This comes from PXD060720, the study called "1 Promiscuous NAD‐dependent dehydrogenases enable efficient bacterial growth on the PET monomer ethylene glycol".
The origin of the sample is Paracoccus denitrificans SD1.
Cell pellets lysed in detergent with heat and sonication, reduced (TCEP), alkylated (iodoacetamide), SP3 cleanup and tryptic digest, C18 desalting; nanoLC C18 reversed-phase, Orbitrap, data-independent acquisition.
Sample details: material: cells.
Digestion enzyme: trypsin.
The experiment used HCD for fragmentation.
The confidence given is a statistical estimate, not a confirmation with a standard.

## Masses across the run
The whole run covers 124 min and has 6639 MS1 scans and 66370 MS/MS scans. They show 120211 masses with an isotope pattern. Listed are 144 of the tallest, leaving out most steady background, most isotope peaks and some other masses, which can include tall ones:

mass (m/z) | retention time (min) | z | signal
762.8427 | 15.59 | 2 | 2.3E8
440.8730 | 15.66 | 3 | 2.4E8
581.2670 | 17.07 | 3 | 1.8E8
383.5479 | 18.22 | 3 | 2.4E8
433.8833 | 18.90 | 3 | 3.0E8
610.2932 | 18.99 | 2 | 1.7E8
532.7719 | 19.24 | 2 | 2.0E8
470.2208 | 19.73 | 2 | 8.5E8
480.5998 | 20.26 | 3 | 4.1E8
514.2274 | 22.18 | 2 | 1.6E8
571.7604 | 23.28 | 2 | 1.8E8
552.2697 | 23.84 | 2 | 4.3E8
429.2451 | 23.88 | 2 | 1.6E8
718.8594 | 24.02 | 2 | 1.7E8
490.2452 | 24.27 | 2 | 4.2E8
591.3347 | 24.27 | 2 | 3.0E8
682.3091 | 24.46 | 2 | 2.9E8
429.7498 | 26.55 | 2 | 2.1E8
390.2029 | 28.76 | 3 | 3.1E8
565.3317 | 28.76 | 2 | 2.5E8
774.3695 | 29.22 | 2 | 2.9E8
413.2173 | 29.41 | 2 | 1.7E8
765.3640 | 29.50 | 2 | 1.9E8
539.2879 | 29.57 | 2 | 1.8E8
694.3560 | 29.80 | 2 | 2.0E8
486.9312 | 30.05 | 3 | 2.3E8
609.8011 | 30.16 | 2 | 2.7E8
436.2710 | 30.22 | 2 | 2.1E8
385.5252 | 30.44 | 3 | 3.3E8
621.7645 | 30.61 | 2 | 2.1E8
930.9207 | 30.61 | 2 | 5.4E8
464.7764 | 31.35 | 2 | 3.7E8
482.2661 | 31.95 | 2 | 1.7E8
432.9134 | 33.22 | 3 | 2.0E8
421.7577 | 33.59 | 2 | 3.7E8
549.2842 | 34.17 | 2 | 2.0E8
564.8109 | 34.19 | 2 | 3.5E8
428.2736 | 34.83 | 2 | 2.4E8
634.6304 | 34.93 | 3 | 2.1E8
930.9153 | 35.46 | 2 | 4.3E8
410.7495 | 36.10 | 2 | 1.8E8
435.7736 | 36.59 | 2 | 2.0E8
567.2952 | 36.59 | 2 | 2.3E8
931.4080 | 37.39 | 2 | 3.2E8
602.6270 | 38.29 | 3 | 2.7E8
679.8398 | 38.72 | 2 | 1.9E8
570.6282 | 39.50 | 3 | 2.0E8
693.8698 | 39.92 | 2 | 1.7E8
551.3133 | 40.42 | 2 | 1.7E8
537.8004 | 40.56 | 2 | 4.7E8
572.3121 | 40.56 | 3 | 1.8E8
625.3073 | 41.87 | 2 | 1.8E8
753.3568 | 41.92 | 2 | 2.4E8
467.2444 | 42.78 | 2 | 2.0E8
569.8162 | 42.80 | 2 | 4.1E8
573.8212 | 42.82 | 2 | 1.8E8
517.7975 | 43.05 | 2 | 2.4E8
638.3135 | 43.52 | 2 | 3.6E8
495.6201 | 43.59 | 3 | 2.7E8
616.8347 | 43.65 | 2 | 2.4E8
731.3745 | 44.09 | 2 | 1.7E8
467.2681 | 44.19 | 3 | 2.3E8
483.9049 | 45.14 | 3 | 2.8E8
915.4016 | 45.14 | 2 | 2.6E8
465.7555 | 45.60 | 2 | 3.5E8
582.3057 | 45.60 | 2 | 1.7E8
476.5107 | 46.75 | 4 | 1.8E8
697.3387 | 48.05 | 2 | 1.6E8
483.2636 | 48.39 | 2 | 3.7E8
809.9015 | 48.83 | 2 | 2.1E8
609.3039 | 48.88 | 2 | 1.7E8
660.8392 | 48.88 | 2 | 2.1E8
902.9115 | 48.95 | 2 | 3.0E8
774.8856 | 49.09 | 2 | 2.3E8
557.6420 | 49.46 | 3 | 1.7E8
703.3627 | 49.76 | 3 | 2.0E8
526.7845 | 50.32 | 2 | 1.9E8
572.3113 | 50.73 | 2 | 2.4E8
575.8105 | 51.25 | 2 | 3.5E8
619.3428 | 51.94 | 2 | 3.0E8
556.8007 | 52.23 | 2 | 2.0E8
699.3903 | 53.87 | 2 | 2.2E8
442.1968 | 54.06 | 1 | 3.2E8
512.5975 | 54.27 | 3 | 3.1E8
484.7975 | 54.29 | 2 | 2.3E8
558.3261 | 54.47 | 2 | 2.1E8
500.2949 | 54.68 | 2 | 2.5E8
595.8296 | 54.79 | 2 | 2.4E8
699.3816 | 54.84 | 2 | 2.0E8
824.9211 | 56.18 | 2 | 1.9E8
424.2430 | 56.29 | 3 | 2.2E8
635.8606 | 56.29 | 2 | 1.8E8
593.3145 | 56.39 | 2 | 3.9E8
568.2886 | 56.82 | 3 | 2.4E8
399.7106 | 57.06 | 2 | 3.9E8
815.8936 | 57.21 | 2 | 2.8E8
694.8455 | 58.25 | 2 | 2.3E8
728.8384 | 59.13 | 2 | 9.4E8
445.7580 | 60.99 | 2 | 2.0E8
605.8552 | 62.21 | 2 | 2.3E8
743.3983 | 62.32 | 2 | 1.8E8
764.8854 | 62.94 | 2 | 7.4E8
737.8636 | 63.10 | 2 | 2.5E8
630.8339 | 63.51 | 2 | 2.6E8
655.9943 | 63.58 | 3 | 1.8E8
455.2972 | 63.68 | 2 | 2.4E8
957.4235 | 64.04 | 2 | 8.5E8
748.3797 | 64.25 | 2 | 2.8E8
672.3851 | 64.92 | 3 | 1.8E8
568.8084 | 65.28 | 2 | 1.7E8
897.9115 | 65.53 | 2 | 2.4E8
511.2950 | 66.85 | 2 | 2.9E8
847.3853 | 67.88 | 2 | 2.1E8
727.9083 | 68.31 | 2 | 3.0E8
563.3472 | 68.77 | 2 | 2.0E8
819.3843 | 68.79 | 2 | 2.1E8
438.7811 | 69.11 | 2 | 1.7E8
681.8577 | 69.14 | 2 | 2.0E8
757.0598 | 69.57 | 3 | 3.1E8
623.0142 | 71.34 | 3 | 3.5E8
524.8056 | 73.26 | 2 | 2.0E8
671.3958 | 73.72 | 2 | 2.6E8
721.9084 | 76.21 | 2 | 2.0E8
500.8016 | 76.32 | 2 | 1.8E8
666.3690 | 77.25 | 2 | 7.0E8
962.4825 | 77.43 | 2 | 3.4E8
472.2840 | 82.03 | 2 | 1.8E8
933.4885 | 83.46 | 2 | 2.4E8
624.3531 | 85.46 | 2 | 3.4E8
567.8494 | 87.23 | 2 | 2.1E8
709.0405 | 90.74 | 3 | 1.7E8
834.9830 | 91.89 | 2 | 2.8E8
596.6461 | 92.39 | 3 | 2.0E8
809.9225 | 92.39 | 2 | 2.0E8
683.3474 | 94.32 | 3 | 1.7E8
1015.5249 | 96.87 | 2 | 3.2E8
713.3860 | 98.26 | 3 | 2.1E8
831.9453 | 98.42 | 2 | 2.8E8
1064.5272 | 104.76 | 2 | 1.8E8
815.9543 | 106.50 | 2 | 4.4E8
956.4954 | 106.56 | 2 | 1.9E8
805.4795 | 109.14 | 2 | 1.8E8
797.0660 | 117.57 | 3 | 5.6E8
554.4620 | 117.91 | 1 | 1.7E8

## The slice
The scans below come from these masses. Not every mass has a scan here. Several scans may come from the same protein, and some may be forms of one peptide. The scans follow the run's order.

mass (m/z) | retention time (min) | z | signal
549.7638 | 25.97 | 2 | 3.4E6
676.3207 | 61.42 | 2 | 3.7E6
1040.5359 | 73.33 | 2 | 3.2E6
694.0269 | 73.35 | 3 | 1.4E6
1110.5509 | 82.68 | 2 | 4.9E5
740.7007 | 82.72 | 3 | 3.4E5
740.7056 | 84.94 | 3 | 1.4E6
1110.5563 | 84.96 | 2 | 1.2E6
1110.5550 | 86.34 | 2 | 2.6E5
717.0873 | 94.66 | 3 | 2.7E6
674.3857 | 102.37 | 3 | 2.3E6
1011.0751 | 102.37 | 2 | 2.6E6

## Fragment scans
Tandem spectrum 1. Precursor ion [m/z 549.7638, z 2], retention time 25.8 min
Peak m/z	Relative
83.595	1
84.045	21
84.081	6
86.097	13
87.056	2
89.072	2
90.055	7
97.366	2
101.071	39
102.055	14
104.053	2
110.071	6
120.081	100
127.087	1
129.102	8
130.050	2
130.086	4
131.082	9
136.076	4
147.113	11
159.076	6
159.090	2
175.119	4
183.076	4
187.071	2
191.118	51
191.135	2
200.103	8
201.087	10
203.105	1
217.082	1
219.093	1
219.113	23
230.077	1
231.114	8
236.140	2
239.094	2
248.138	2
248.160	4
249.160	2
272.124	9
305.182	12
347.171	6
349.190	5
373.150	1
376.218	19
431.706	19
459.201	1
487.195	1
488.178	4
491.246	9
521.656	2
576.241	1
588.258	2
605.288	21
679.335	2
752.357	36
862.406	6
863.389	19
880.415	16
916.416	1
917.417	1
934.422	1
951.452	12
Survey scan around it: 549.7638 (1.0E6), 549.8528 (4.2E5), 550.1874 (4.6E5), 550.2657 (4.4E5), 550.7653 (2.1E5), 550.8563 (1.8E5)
Peaks accounted for: {"147.113": "y1 +K", "248.160": "y2 +T", "305.182": "y3 +G", "376.218": "y4 +A", "491.246": "y5 +D", "605.288": "y6 +N", "752.357": "y7 +F", "880.415": "y8 +Q", "951.452": "y9 +A", "219.113": "b2 +FA", "347.171": "b3 +Q", "129.102": "y1-H2O", "130.086": "y1-NH3", "588.258": "y6-NH3", "862.406": "y8-H2O", "863.389": "y8-NH3", "431.706": "y8-H2O²⁺", "191.118": "a2", "131.082": "int GT-CO", "159.076": "int GT", "187.071": "int DA", "200.103": "int AQ", "230.077": "int ND", "84.045": "immonium Q-NH3", "84.081": "immonium K-NH3", "87.056": "immonium N", "101.071": "immonium Q", "120.081": "immonium F"}
Best candidate: FAQFNDAGTK
Match confidence: 99%
From: 40-residue YVTN family beta-propeller repeat protein (Pden_0027, A1AY00)

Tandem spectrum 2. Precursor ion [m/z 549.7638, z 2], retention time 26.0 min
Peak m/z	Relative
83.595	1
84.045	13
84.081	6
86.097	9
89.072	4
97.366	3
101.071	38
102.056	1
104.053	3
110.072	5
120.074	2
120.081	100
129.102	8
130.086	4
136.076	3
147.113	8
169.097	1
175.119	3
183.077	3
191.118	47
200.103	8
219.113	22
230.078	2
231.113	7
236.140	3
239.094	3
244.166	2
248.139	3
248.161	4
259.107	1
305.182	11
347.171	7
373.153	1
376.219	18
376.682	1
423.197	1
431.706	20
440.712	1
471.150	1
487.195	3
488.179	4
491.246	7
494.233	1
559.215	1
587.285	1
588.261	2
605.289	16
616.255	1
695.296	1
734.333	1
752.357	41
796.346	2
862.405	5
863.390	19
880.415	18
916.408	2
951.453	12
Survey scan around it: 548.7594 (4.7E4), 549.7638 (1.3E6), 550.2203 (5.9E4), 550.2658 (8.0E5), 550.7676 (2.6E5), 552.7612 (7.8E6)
Same precursor as scan 1 and at about the same time. Recurring here: that scan's y2, y3, y4, y5, y6, y7, y8 and y9.
Peaks accounted for: {"147.113": "y1 +K", "248.161": "y2 +T", "305.182": "y3 +G", "376.219": "y4 +A", "491.246": "y5 +D", "605.289": "y6 +N", "752.357": "y7 +F", "376.682": "y7²⁺", "880.415": "y8 +Q", "440.712": "y8²⁺", "951.453": "y9 +A", "219.113": "b2 +FA", "347.171": "b3 +Q", "129.102": "y1-H2O", "130.086": "y1-NH3", "588.261": "y6-NH3", "862.405": "y8-H2O", "863.390": "y8-NH3", "431.706": "y8-H2O²⁺", "191.118": "a2", "200.103": "int AQ", "230.078": "int ND", "84.045": "immonium Q-NH3", "84.081": "immonium K-NH3", "101.071": "immonium Q", "120.081": "immonium F"}
Best candidate: FAQFNDAGTK
Match confidence: 99%
From: 40-residue YVTN family beta-propeller repeat protein (Pden_0027, A1AY00)

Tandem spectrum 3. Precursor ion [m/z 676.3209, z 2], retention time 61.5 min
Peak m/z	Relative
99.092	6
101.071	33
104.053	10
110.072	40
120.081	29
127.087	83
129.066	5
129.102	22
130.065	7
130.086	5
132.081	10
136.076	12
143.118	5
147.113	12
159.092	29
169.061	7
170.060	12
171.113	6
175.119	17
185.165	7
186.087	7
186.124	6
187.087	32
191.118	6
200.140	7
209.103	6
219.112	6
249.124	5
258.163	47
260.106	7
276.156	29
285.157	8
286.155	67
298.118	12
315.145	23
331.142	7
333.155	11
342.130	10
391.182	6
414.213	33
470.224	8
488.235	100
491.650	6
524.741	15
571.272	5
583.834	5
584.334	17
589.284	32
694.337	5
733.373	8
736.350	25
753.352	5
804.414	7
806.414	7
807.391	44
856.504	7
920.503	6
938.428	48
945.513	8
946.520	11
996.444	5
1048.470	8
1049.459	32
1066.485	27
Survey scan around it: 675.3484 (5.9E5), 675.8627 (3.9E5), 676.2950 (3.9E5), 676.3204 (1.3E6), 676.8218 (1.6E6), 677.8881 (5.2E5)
Peaks accounted for: {"147.113": "y1 +K", "276.156": "y2 +E", "391.182": "y3 +D", "488.235": "y4 +P", "589.284": "y5 +T", "736.350": "y6 +F", "807.391": "y7 +A", "938.428": "y8 +M", "1066.485": "y9 +Q", "286.155": "b2 +VW", "414.213": "b3 +Q", "129.102": "y1-H2O", "130.086": "y1-NH3", "470.224": "y4-H2O", "571.272": "y5-H2O", "1048.470": "y9-H2O", "1049.459": "y9-NH3", "524.741": "y9-H2O²⁺", "258.163": "a2", "191.118": "int AF-CO", "219.112": "int AF", "249.124": "int FT", "260.106": "int QM", "315.145": "int WQ", "331.142": "int QMA", "342.130": "int PDE", "101.071": "immonium Q", "104.053": "immonium M", "120.081": "immonium F", "159.092": "immonium W"}
Best candidate: VWQMAFTPDEK
Match confidence: 99%
From: 40-residue YVTN family beta-propeller repeat protein (Pden_0027, A1AY00)

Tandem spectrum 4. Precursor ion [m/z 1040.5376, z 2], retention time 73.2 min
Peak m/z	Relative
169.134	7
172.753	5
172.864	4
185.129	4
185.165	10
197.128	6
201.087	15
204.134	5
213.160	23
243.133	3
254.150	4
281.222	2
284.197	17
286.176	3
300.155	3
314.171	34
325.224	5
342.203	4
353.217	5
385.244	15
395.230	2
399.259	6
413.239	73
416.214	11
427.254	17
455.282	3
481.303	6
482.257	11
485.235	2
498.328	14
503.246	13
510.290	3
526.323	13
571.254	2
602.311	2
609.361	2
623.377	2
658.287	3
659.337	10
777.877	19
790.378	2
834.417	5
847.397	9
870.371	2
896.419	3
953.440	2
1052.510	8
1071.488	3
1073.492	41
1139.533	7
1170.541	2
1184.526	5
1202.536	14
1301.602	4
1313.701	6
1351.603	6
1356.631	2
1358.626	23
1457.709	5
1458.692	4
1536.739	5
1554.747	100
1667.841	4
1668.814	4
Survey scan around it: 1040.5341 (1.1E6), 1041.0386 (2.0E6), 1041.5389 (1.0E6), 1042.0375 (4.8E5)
Peaks accounted for: {"204.134": "y2 +GK", "416.214": "y4 +PD", "503.246": "y5 +S", "602.311": "y6 +V", "659.337": "y7 +G", "790.378": "y8 +M", "847.397": "y9 +G", "1073.492": "y11 +PE", "1202.536": "y12 +E", "1301.602": "y13 +V", "1358.626": "y14 +G", "1554.747": "y16 +PV", "777.877": "y16²⁺", "1667.841": "y17 +I", "834.417": "y17²⁺", "213.160": "b2 +VL", "284.197": "b3 +A", "413.239": "b4 +E", "526.323": "b5 +I", "623.377": "b6 +P", "485.235": "y5-H2O", "1184.526": "y12-H2O", "1536.739": "y16-H2O", "395.230": "b4-H2O", "185.165": "a2", "385.244": "a4", "498.328": "a5", "169.134": "int PV-CO", "185.129": "int LA", "197.128": "int PV", "201.087": "int AE", "243.133": "int EI", "254.150": "int PVG", "314.171": "int LAE", "353.217": "int PVGV", "427.254": "int LAEI", "482.257": "int PVGVE", "571.254": "int PEGMGV"}
Best candidate: VLAEIPVGVEPEGMGVSPDGK
Match confidence: 99%
From: 40-residue YVTN family beta-propeller repeat protein (Pden_0027, A1AY00)

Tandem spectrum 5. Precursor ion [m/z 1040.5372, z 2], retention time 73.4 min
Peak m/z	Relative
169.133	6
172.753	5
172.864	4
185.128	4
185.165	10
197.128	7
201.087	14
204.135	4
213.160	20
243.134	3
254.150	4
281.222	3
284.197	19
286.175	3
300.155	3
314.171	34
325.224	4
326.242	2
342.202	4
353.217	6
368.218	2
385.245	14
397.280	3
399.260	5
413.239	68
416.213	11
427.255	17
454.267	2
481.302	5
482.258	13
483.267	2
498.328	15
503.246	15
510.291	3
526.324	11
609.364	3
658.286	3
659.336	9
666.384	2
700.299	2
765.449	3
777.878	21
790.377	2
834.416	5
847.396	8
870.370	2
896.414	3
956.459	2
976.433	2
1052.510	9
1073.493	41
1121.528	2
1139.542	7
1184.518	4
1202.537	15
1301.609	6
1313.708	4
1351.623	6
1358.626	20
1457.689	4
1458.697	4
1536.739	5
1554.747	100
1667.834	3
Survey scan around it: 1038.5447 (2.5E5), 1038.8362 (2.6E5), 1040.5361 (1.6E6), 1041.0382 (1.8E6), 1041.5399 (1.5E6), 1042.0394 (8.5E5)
Same precursor as scan 4 and at about the same time. Shared peaks include scan 4's y11, y12, y13, y14, y16, y16²⁺, y17 and y17²⁺.
Peaks accounted for: {"204.135": "y2 +GK", "416.213": "y4 +PD", "503.246": "y5 +S", "659.336": "y7 +GV", "790.377": "y8 +M", "847.396": "y9 +G", "976.433": "y10 +E", "1073.493": "y11 +P", "1202.537": "y12 +E", "1301.609": "y13 +V", "1358.626": "y14 +G", "1457.689": "y15 +V", "1554.747": "y16 +P", "777.878": "y16²⁺", "1667.834": "y17 +I", "834.416": "y17²⁺", "213.160": "b2 +VL", "284.197": "b3 +A", "413.239": "b4 +E", "526.324": "b5 +I", "1184.518": "y12-H2O", "1536.739": "y16-H2O", "185.165": "a2", "385.245": "a4", "498.328": "a5", "169.133": "int PV-CO", "185.128": "int LA", "197.128": "int PV", "201.087": "int AE", "243.134": "int EI", "254.150": "int PVG", "314.171": "int LAE", "353.217": "int PVGV", "427.255": "int LAEI", "482.258": "int PVGVE", "1458.697": "y15 isotope"}
Best candidate: VLAEIPVGVEPEGMGVSPDGK
Match confidence: 99%
From: 40-residue YVTN family beta-propeller repeat protein (Pden_0027, A1AY00)

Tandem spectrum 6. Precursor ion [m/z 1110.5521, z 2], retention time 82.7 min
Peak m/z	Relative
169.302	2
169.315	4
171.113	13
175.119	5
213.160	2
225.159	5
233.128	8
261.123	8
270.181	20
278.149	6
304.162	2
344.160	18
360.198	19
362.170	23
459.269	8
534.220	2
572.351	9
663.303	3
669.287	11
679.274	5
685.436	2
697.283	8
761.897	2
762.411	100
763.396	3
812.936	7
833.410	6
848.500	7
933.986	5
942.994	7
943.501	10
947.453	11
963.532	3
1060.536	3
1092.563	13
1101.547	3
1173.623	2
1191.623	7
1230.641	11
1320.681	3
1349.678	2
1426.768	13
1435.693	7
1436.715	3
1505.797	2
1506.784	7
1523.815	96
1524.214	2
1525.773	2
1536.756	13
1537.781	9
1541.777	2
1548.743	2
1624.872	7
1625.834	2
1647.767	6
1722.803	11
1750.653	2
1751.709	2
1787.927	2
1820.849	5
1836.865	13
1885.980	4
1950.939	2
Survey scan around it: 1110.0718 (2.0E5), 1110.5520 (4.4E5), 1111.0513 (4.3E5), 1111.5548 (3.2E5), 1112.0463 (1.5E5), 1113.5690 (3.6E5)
Peaks accounted for: {"175.119": "y1 +R", "360.198": "y3 +GQ", "459.269": "y4 +V", "572.351": "y5 +L", "685.436": "y6 +L", "848.500": "y7 +Y", "963.532": "y8 +D", "1092.563": "y9 +E", "1191.623": "y10 +V", "1320.681": "y11 +E", "1435.693": "y12 +D", "1536.756": "y13 +T", "833.410": "y14²⁺ +E", "1722.803": "y15 +G", "1950.939": "y17 +IN[Deamidated]", "171.113": "b2 +VA", "270.181": "b3 +V", "1173.623": "y10-H2O", "1647.767": "y14-H2O", "1820.849": "y16-NH3", "1101.547": "p-H2O²⁺"}
Best candidate: VAVIN[Deamidated]GETDEVEDYLLVGQR
Match confidence: 85%
Lower-ranked matches: other (15%)
From: 40-residue YVTN family beta-propeller repeat protein (Pden_0027, A1AY00)

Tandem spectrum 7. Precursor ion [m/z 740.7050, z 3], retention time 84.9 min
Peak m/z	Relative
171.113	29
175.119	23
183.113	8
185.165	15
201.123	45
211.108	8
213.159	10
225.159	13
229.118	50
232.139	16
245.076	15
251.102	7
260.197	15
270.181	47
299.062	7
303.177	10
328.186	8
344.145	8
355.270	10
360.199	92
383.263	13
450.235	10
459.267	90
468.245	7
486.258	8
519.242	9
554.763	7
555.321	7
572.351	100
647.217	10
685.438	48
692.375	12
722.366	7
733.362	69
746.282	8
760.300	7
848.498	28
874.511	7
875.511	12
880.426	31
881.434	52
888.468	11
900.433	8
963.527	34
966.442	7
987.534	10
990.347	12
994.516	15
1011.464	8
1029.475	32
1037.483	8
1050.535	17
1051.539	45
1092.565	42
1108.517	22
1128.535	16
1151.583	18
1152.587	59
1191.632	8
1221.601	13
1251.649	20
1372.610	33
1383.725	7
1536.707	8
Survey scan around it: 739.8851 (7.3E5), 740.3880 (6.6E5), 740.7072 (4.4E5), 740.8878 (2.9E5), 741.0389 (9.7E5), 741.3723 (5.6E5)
Same neutral mass as scan 6, at another charge, but 2 min later. The peaks in common include scan 6's y3, y4, y5, y6, y7, y8, y9 and y10.
Peaks accounted for: {"175.119": "y1 +R", "303.177": "y2 +Q", "360.199": "y3 +G", "459.267": "y4 +V", "572.351": "y5 +L", "685.438": "y6 +L", "848.498": "y7 +Y", "963.527": "y8 +D", "1092.565": "y9 +E", "1191.632": "y10 +V", "171.113": "b2 +VA", "270.181": "b3 +V", "383.263": "b4 +I", "900.433": "b9", "1029.475": "b10 +E", "1128.535": "b11 +V", "1372.610": "b13 +ED", "1011.464": "b10-H2O", "355.270": "a4", "185.165": "int VI-CO", "201.123": "int IN[Deamidated]-CO", "213.159": "int VI", "229.118": "int IN[Deamidated]", "245.076": "int DE", "328.186": "int VIN[Deamidated]", "344.145": "int DEV"}
Best candidate: VAVIN[Deamidated]GETDEVEDYLLVGQR
Match confidence: 90%
From: 40-residue YVTN family beta-propeller repeat protein (Pden_0027, A1AY00)

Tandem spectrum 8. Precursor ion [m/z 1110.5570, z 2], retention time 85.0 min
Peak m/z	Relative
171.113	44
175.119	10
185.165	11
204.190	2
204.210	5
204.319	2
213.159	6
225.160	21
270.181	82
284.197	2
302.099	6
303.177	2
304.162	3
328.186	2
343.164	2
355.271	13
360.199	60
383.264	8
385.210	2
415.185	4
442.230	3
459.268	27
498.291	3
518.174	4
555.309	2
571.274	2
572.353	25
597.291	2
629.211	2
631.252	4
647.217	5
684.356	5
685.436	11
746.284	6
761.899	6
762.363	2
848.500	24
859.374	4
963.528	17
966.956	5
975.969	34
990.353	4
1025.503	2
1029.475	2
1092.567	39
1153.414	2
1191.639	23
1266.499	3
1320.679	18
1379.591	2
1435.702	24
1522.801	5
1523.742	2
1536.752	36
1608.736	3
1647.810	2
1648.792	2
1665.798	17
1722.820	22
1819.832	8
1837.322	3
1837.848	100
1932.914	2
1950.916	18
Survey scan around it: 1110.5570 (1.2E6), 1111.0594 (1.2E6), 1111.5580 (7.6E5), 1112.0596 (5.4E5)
The same neutral mass as scan 7, in a different charge state and at about the same time. The peaks in common include that scan's y3, y4, y5, y6, y7, y8, y9 and y10.
Peaks accounted for: {"175.119": "y1 +R", "303.177": "y2 +Q", "360.199": "y3 +G", "459.268": "y4 +V", "572.353": "y5 +L", "685.436": "y6 +L", "848.500": "y7 +Y", "963.528": "y8 +D", "1092.567": "y9 +E", "1191.639": "y10 +V", "1320.679": "y11 +E", "1435.702": "y12 +D", "1536.752": "y13 +T", "1665.798": "y14 +E", "1722.820": "y15 +G", "1837.848": "y16 +N[Deamidated]", "1950.916": "y17 +I", "975.969": "y17²⁺", "1025.503": "y18²⁺ +V", "171.113": "b2 +VA", "270.181": "b3 +V", "383.264": "b4 +I", "498.291": "b5 +N[Deamidated]", "555.309": "b6 +G", "684.356": "b7 +E", "1029.475": "b10 +TDE", "1819.832": "y16-H2O", "1932.914": "y17-H2O", "966.956": "y17-H2O²⁺", "355.271": "a4", "185.165": "int VI-CO", "213.159": "int VI", "284.197": "int AVI", "302.099": "int N[Deamidated]GE", "328.186": "int VIN[Deamidated]", "385.210": "int VIN[Deamidated]G", "415.185": "int IN[Deamidated]GE"}
Best candidate: VAVIN[Deamidated]GETDEVEDYLLVGQR
Match confidence: 99%
From: 40-residue YVTN family beta-propeller repeat protein (Pden_0027, A1AY00)

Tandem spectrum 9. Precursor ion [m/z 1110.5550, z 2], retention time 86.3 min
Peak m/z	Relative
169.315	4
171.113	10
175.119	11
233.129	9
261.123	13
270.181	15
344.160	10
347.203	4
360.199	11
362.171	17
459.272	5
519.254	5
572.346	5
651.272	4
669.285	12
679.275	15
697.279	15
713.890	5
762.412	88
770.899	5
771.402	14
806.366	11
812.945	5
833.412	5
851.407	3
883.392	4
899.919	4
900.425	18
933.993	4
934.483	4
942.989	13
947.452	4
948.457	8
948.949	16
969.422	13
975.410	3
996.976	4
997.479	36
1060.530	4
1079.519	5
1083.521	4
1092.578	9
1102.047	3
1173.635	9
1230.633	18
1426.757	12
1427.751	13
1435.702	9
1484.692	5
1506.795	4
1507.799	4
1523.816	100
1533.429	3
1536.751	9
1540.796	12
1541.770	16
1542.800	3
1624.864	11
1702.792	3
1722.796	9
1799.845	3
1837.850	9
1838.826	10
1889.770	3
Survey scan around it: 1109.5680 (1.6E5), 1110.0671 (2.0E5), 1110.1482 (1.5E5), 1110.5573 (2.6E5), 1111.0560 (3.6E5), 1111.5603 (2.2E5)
The same neutral mass as scan 7, in a different charge state. Shared peaks include that scan's b2, b3, b9, y1, y3, y4, y5 and y9.
Peaks accounted for: {"175.119": "y1 +R", "360.199": "y3 +GQ", "459.272": "y4 +V", "572.346": "y5 +L", "1092.578": "y9", "1435.702": "y12 +DEV", "1536.751": "y13 +T", "833.412": "y14²⁺ +E", "1722.796": "y15 +G", "1837.850": "y16 +N[Deamidated]", "171.113": "b2 +VA", "270.181": "b3 +V", "900.425": "b9", "1173.635": "y10-H2O", "883.392": "b9-NH3", "1102.047": "p-NH3²⁺"}
Best candidate: VAVIN[Deamidated]GETDEVEDYLLVGQR
Match confidence: 99%
From: 40-residue YVTN family beta-propeller repeat protein (Pden_0027, A1AY00)

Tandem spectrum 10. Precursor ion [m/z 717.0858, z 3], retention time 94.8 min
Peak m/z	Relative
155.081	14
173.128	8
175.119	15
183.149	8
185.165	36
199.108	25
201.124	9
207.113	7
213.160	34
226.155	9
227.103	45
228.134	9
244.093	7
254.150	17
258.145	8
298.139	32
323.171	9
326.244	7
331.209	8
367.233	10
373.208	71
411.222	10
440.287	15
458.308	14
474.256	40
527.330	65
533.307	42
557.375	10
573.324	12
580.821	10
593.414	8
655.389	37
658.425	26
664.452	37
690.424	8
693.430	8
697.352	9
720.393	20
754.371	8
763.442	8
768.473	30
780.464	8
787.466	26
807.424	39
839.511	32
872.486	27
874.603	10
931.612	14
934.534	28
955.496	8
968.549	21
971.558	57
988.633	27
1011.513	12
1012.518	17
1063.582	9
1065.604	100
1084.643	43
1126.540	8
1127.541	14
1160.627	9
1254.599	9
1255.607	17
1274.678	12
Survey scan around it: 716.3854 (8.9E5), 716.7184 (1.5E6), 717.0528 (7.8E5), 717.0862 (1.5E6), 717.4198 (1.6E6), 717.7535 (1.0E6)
Peaks accounted for: {"175.119": "y1 +R", "331.209": "y3 +GV", "527.330": "y5 +PV", "655.389": "y6 +Q", "768.473": "y7 +I", "839.511": "y8 +A", "968.549": "y9 +E", "1065.604": "y10 +P", "533.307": "y10²⁺", "872.486": "b8", "971.558": "b9 +V", "1084.643": "b10 +L", "254.150": "int PGV", "298.139": "int PEA", "367.233": "int IPGV", "411.222": "int LPEA"}
Best candidate: KISFEIPGVLPEAIQPVGVR
Match confidence: 99%
From: 40-residue YVTN family beta-propeller repeat protein (Pden_0027, A1AY00)
Likely interfering peptide: VILNPGVSLGADGFSFVTPEK [z=3] - b2 213.160, b3 326.244, y3 373.208, b4 440.287, y4 474.256, y5 573.324, b7 693.430, y6 720.393, b8 780.464, y7 807.424, y9 1011.513, y10 1126.540, y12 1254.599

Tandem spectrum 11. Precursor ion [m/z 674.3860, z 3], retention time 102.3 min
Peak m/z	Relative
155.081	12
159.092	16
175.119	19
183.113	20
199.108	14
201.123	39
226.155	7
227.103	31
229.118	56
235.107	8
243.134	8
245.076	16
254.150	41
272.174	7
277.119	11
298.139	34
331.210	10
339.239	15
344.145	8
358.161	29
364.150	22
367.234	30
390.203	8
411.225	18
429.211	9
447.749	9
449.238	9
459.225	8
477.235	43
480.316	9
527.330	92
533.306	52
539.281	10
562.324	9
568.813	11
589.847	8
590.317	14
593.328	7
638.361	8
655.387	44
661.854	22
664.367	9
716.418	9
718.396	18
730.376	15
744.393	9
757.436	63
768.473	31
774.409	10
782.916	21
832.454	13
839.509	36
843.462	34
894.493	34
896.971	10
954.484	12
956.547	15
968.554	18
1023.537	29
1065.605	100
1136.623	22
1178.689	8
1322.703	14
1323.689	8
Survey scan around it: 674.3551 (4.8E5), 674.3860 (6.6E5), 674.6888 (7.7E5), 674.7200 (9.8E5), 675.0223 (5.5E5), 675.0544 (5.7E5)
Compared with scan 10, this peptide measures about 128.10 Da lighter. The peaks in common include scan 10's y3, y5, y6, y7, y8, y9, y10 and y10²⁺. Shifted by that mass: that scan's b8 to 744.393 (b7 here), b9 to 843.462 (b8 here), b10 to 956.547 (b9 here).
Peaks accounted for: {"175.119": "y1 +R", "331.210": "y3 +GV", "527.330": "y5 +PV", "655.387": "y6 +Q", "768.473": "y7 +I", "839.509": "y8 +A", "968.554": "y9 +E", "1065.605": "y10 +P", "533.306": "y10²⁺", "1178.689": "y11 +L", "589.847": "y11²⁺", "716.418": "y14²⁺ +PGV", "201.123": "b2 +IS", "477.235": "b4 +FE", "590.317": "b5 +I", "744.393": "b7 +PG", "843.462": "b8 +V", "956.547": "b9 +L", "638.361": "y6-NH3", "183.113": "b2-H2O", "459.225": "b4-H2O", "449.238": "a4", "562.324": "a5", "155.081": "int PG", "199.108": "int PE-CO", "227.103": "int PE", "235.107": "int SF", "243.134": "int EI", "254.150": "int PGV", "277.119": "int FE", "298.139": "int PEA", "364.150": "int SFE", "367.234": "int IPGV", "390.203": "int FEI", "411.225": "int LPEA", "539.281": "int PEAIQ", "593.328": "int PGVLPE"}
Best candidate: ISFEIPGVLPEAIQPVGVR
Match confidence: 99%
From: 40-residue YVTN family beta-propeller repeat protein (Pden_0027, A1AY00)
Likely interfering peptide: LDEVELWLEHPSLWVR [z=3] - b2 229.118, b3 358.161, y6 757.436, y7 894.493, y8 1023.537, y9 1136.623, y10 1322.703

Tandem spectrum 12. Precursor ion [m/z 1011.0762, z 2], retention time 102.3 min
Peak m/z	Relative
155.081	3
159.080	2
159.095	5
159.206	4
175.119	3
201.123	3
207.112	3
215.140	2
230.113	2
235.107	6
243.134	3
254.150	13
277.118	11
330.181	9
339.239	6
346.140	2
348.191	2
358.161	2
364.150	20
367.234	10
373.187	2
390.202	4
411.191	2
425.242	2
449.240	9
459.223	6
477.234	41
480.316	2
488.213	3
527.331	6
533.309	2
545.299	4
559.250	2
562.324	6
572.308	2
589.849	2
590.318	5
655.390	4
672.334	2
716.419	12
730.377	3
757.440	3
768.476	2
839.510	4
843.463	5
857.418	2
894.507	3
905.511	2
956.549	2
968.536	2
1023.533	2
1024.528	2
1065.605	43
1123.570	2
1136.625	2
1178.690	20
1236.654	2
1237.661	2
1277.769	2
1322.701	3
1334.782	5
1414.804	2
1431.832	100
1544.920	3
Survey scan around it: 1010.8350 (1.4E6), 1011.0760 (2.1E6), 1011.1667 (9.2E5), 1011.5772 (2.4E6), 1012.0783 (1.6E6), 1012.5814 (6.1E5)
Same neutral mass as scan 11, at another charge and at about the same time. Shared peaks include that scan's y6, y7, y8, y10, y10²⁺, y11, y11²⁺ and y14²⁺.
Peaks accounted for: {"175.119": "y1 +R", "527.331": "y5", "655.390": "y6 +Q", "768.476": "y7 +I", "839.510": "y8 +A", "1065.605": "y10 +PE", "533.309": "y10²⁺", "1178.690": "y11 +L", "589.849": "y11²⁺", "1277.769": "y12 +V", "1334.782": "y13 +G", "1431.832": "y14 +P", "716.419": "y14²⁺", "1544.920": "y15 +I", "201.123": "b2 +IS", "348.191": "b3 +F", "477.234": "b4 +E", "590.318": "b5 +I", "843.463": "b8 +PGV", "956.549": "b9 +L", "1414.804": "y14-NH3", "330.181": "b3-H2O", "459.223": "b4-H2O", "572.308": "b5-H2O", "449.240": "a4", "562.324": "a5", "155.081": "int PG", "207.112": "int SF-CO", "215.140": "int EI-CO", "235.107": "int SF", "243.134": "int EI", "254.150": "int PGV", "277.118": "int FE", "346.140": "int SFE-H2O", "364.150": "int SFE", "367.234": "int IPGV", "390.202": "int FEI"}
Best candidate: ISFEIPGVLPEAIQPVGVR
Match confidence: 99%
From: 40-residue YVTN family beta-propeller repeat protein (Pden_0027, A1AY00)

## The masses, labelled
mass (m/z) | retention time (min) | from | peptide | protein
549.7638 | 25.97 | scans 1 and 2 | FAQFNDAGTK | 40-residue YVTN family beta-propeller repeat protein (A1AY00)
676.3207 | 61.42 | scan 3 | VWQMAFTPDEK | 40-residue YVTN family beta-propeller repeat protein (A1AY00)
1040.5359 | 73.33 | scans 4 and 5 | VLAEIPVGVEPEGMGVSPDGK | 40-residue YVTN family beta-propeller repeat protein (A1AY00)
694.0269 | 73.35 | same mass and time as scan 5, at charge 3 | VLAEIPVGVEPEGMGVSPDGK | 40-residue YVTN family beta-propeller repeat protein (A1AY00)
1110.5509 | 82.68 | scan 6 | VAVIN[Deamidated]GETDEVEDYLLVGQR | 40-residue YVTN family beta-propeller repeat protein (A1AY00)
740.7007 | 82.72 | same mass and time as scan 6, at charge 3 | VAVIN[Deamidated]GETDEVEDYLLVGQR | 40-residue YVTN family beta-propeller repeat protein (A1AY00)
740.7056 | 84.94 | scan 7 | VAVIN[Deamidated]GETDEVEDYLLVGQR | 40-residue YVTN family beta-propeller repeat protein (A1AY00)
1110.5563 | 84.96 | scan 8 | VAVIN[Deamidated]GETDEVEDYLLVGQR | 40-residue YVTN family beta-propeller repeat protein (A1AY00)
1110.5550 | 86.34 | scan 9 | VAVIN[Deamidated]GETDEVEDYLLVGQR | 40-residue YVTN family beta-propeller repeat protein (A1AY00)
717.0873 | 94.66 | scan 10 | KISFEIPGVLPEAIQPVGVR | 40-residue YVTN family beta-propeller repeat protein (A1AY00)
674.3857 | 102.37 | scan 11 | ISFEIPGVLPEAIQPVGVR | 40-residue YVTN family beta-propeller repeat protein (A1AY00)
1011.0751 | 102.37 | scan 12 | ISFEIPGVLPEAIQPVGVR | 40-residue YVTN family beta-propeller repeat protein (A1AY00)

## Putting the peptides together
- Scans 1, 2, 3, 4, 5, 6, 7, 8, 9, 10, 11 and 12: 6 peptides of 40-residue YVTN family beta-propeller repeat protein (Pden_0027, A1AY00). These scans cover residues 129-149, 183-192, 216-235 and 253-283 of its 323 residues.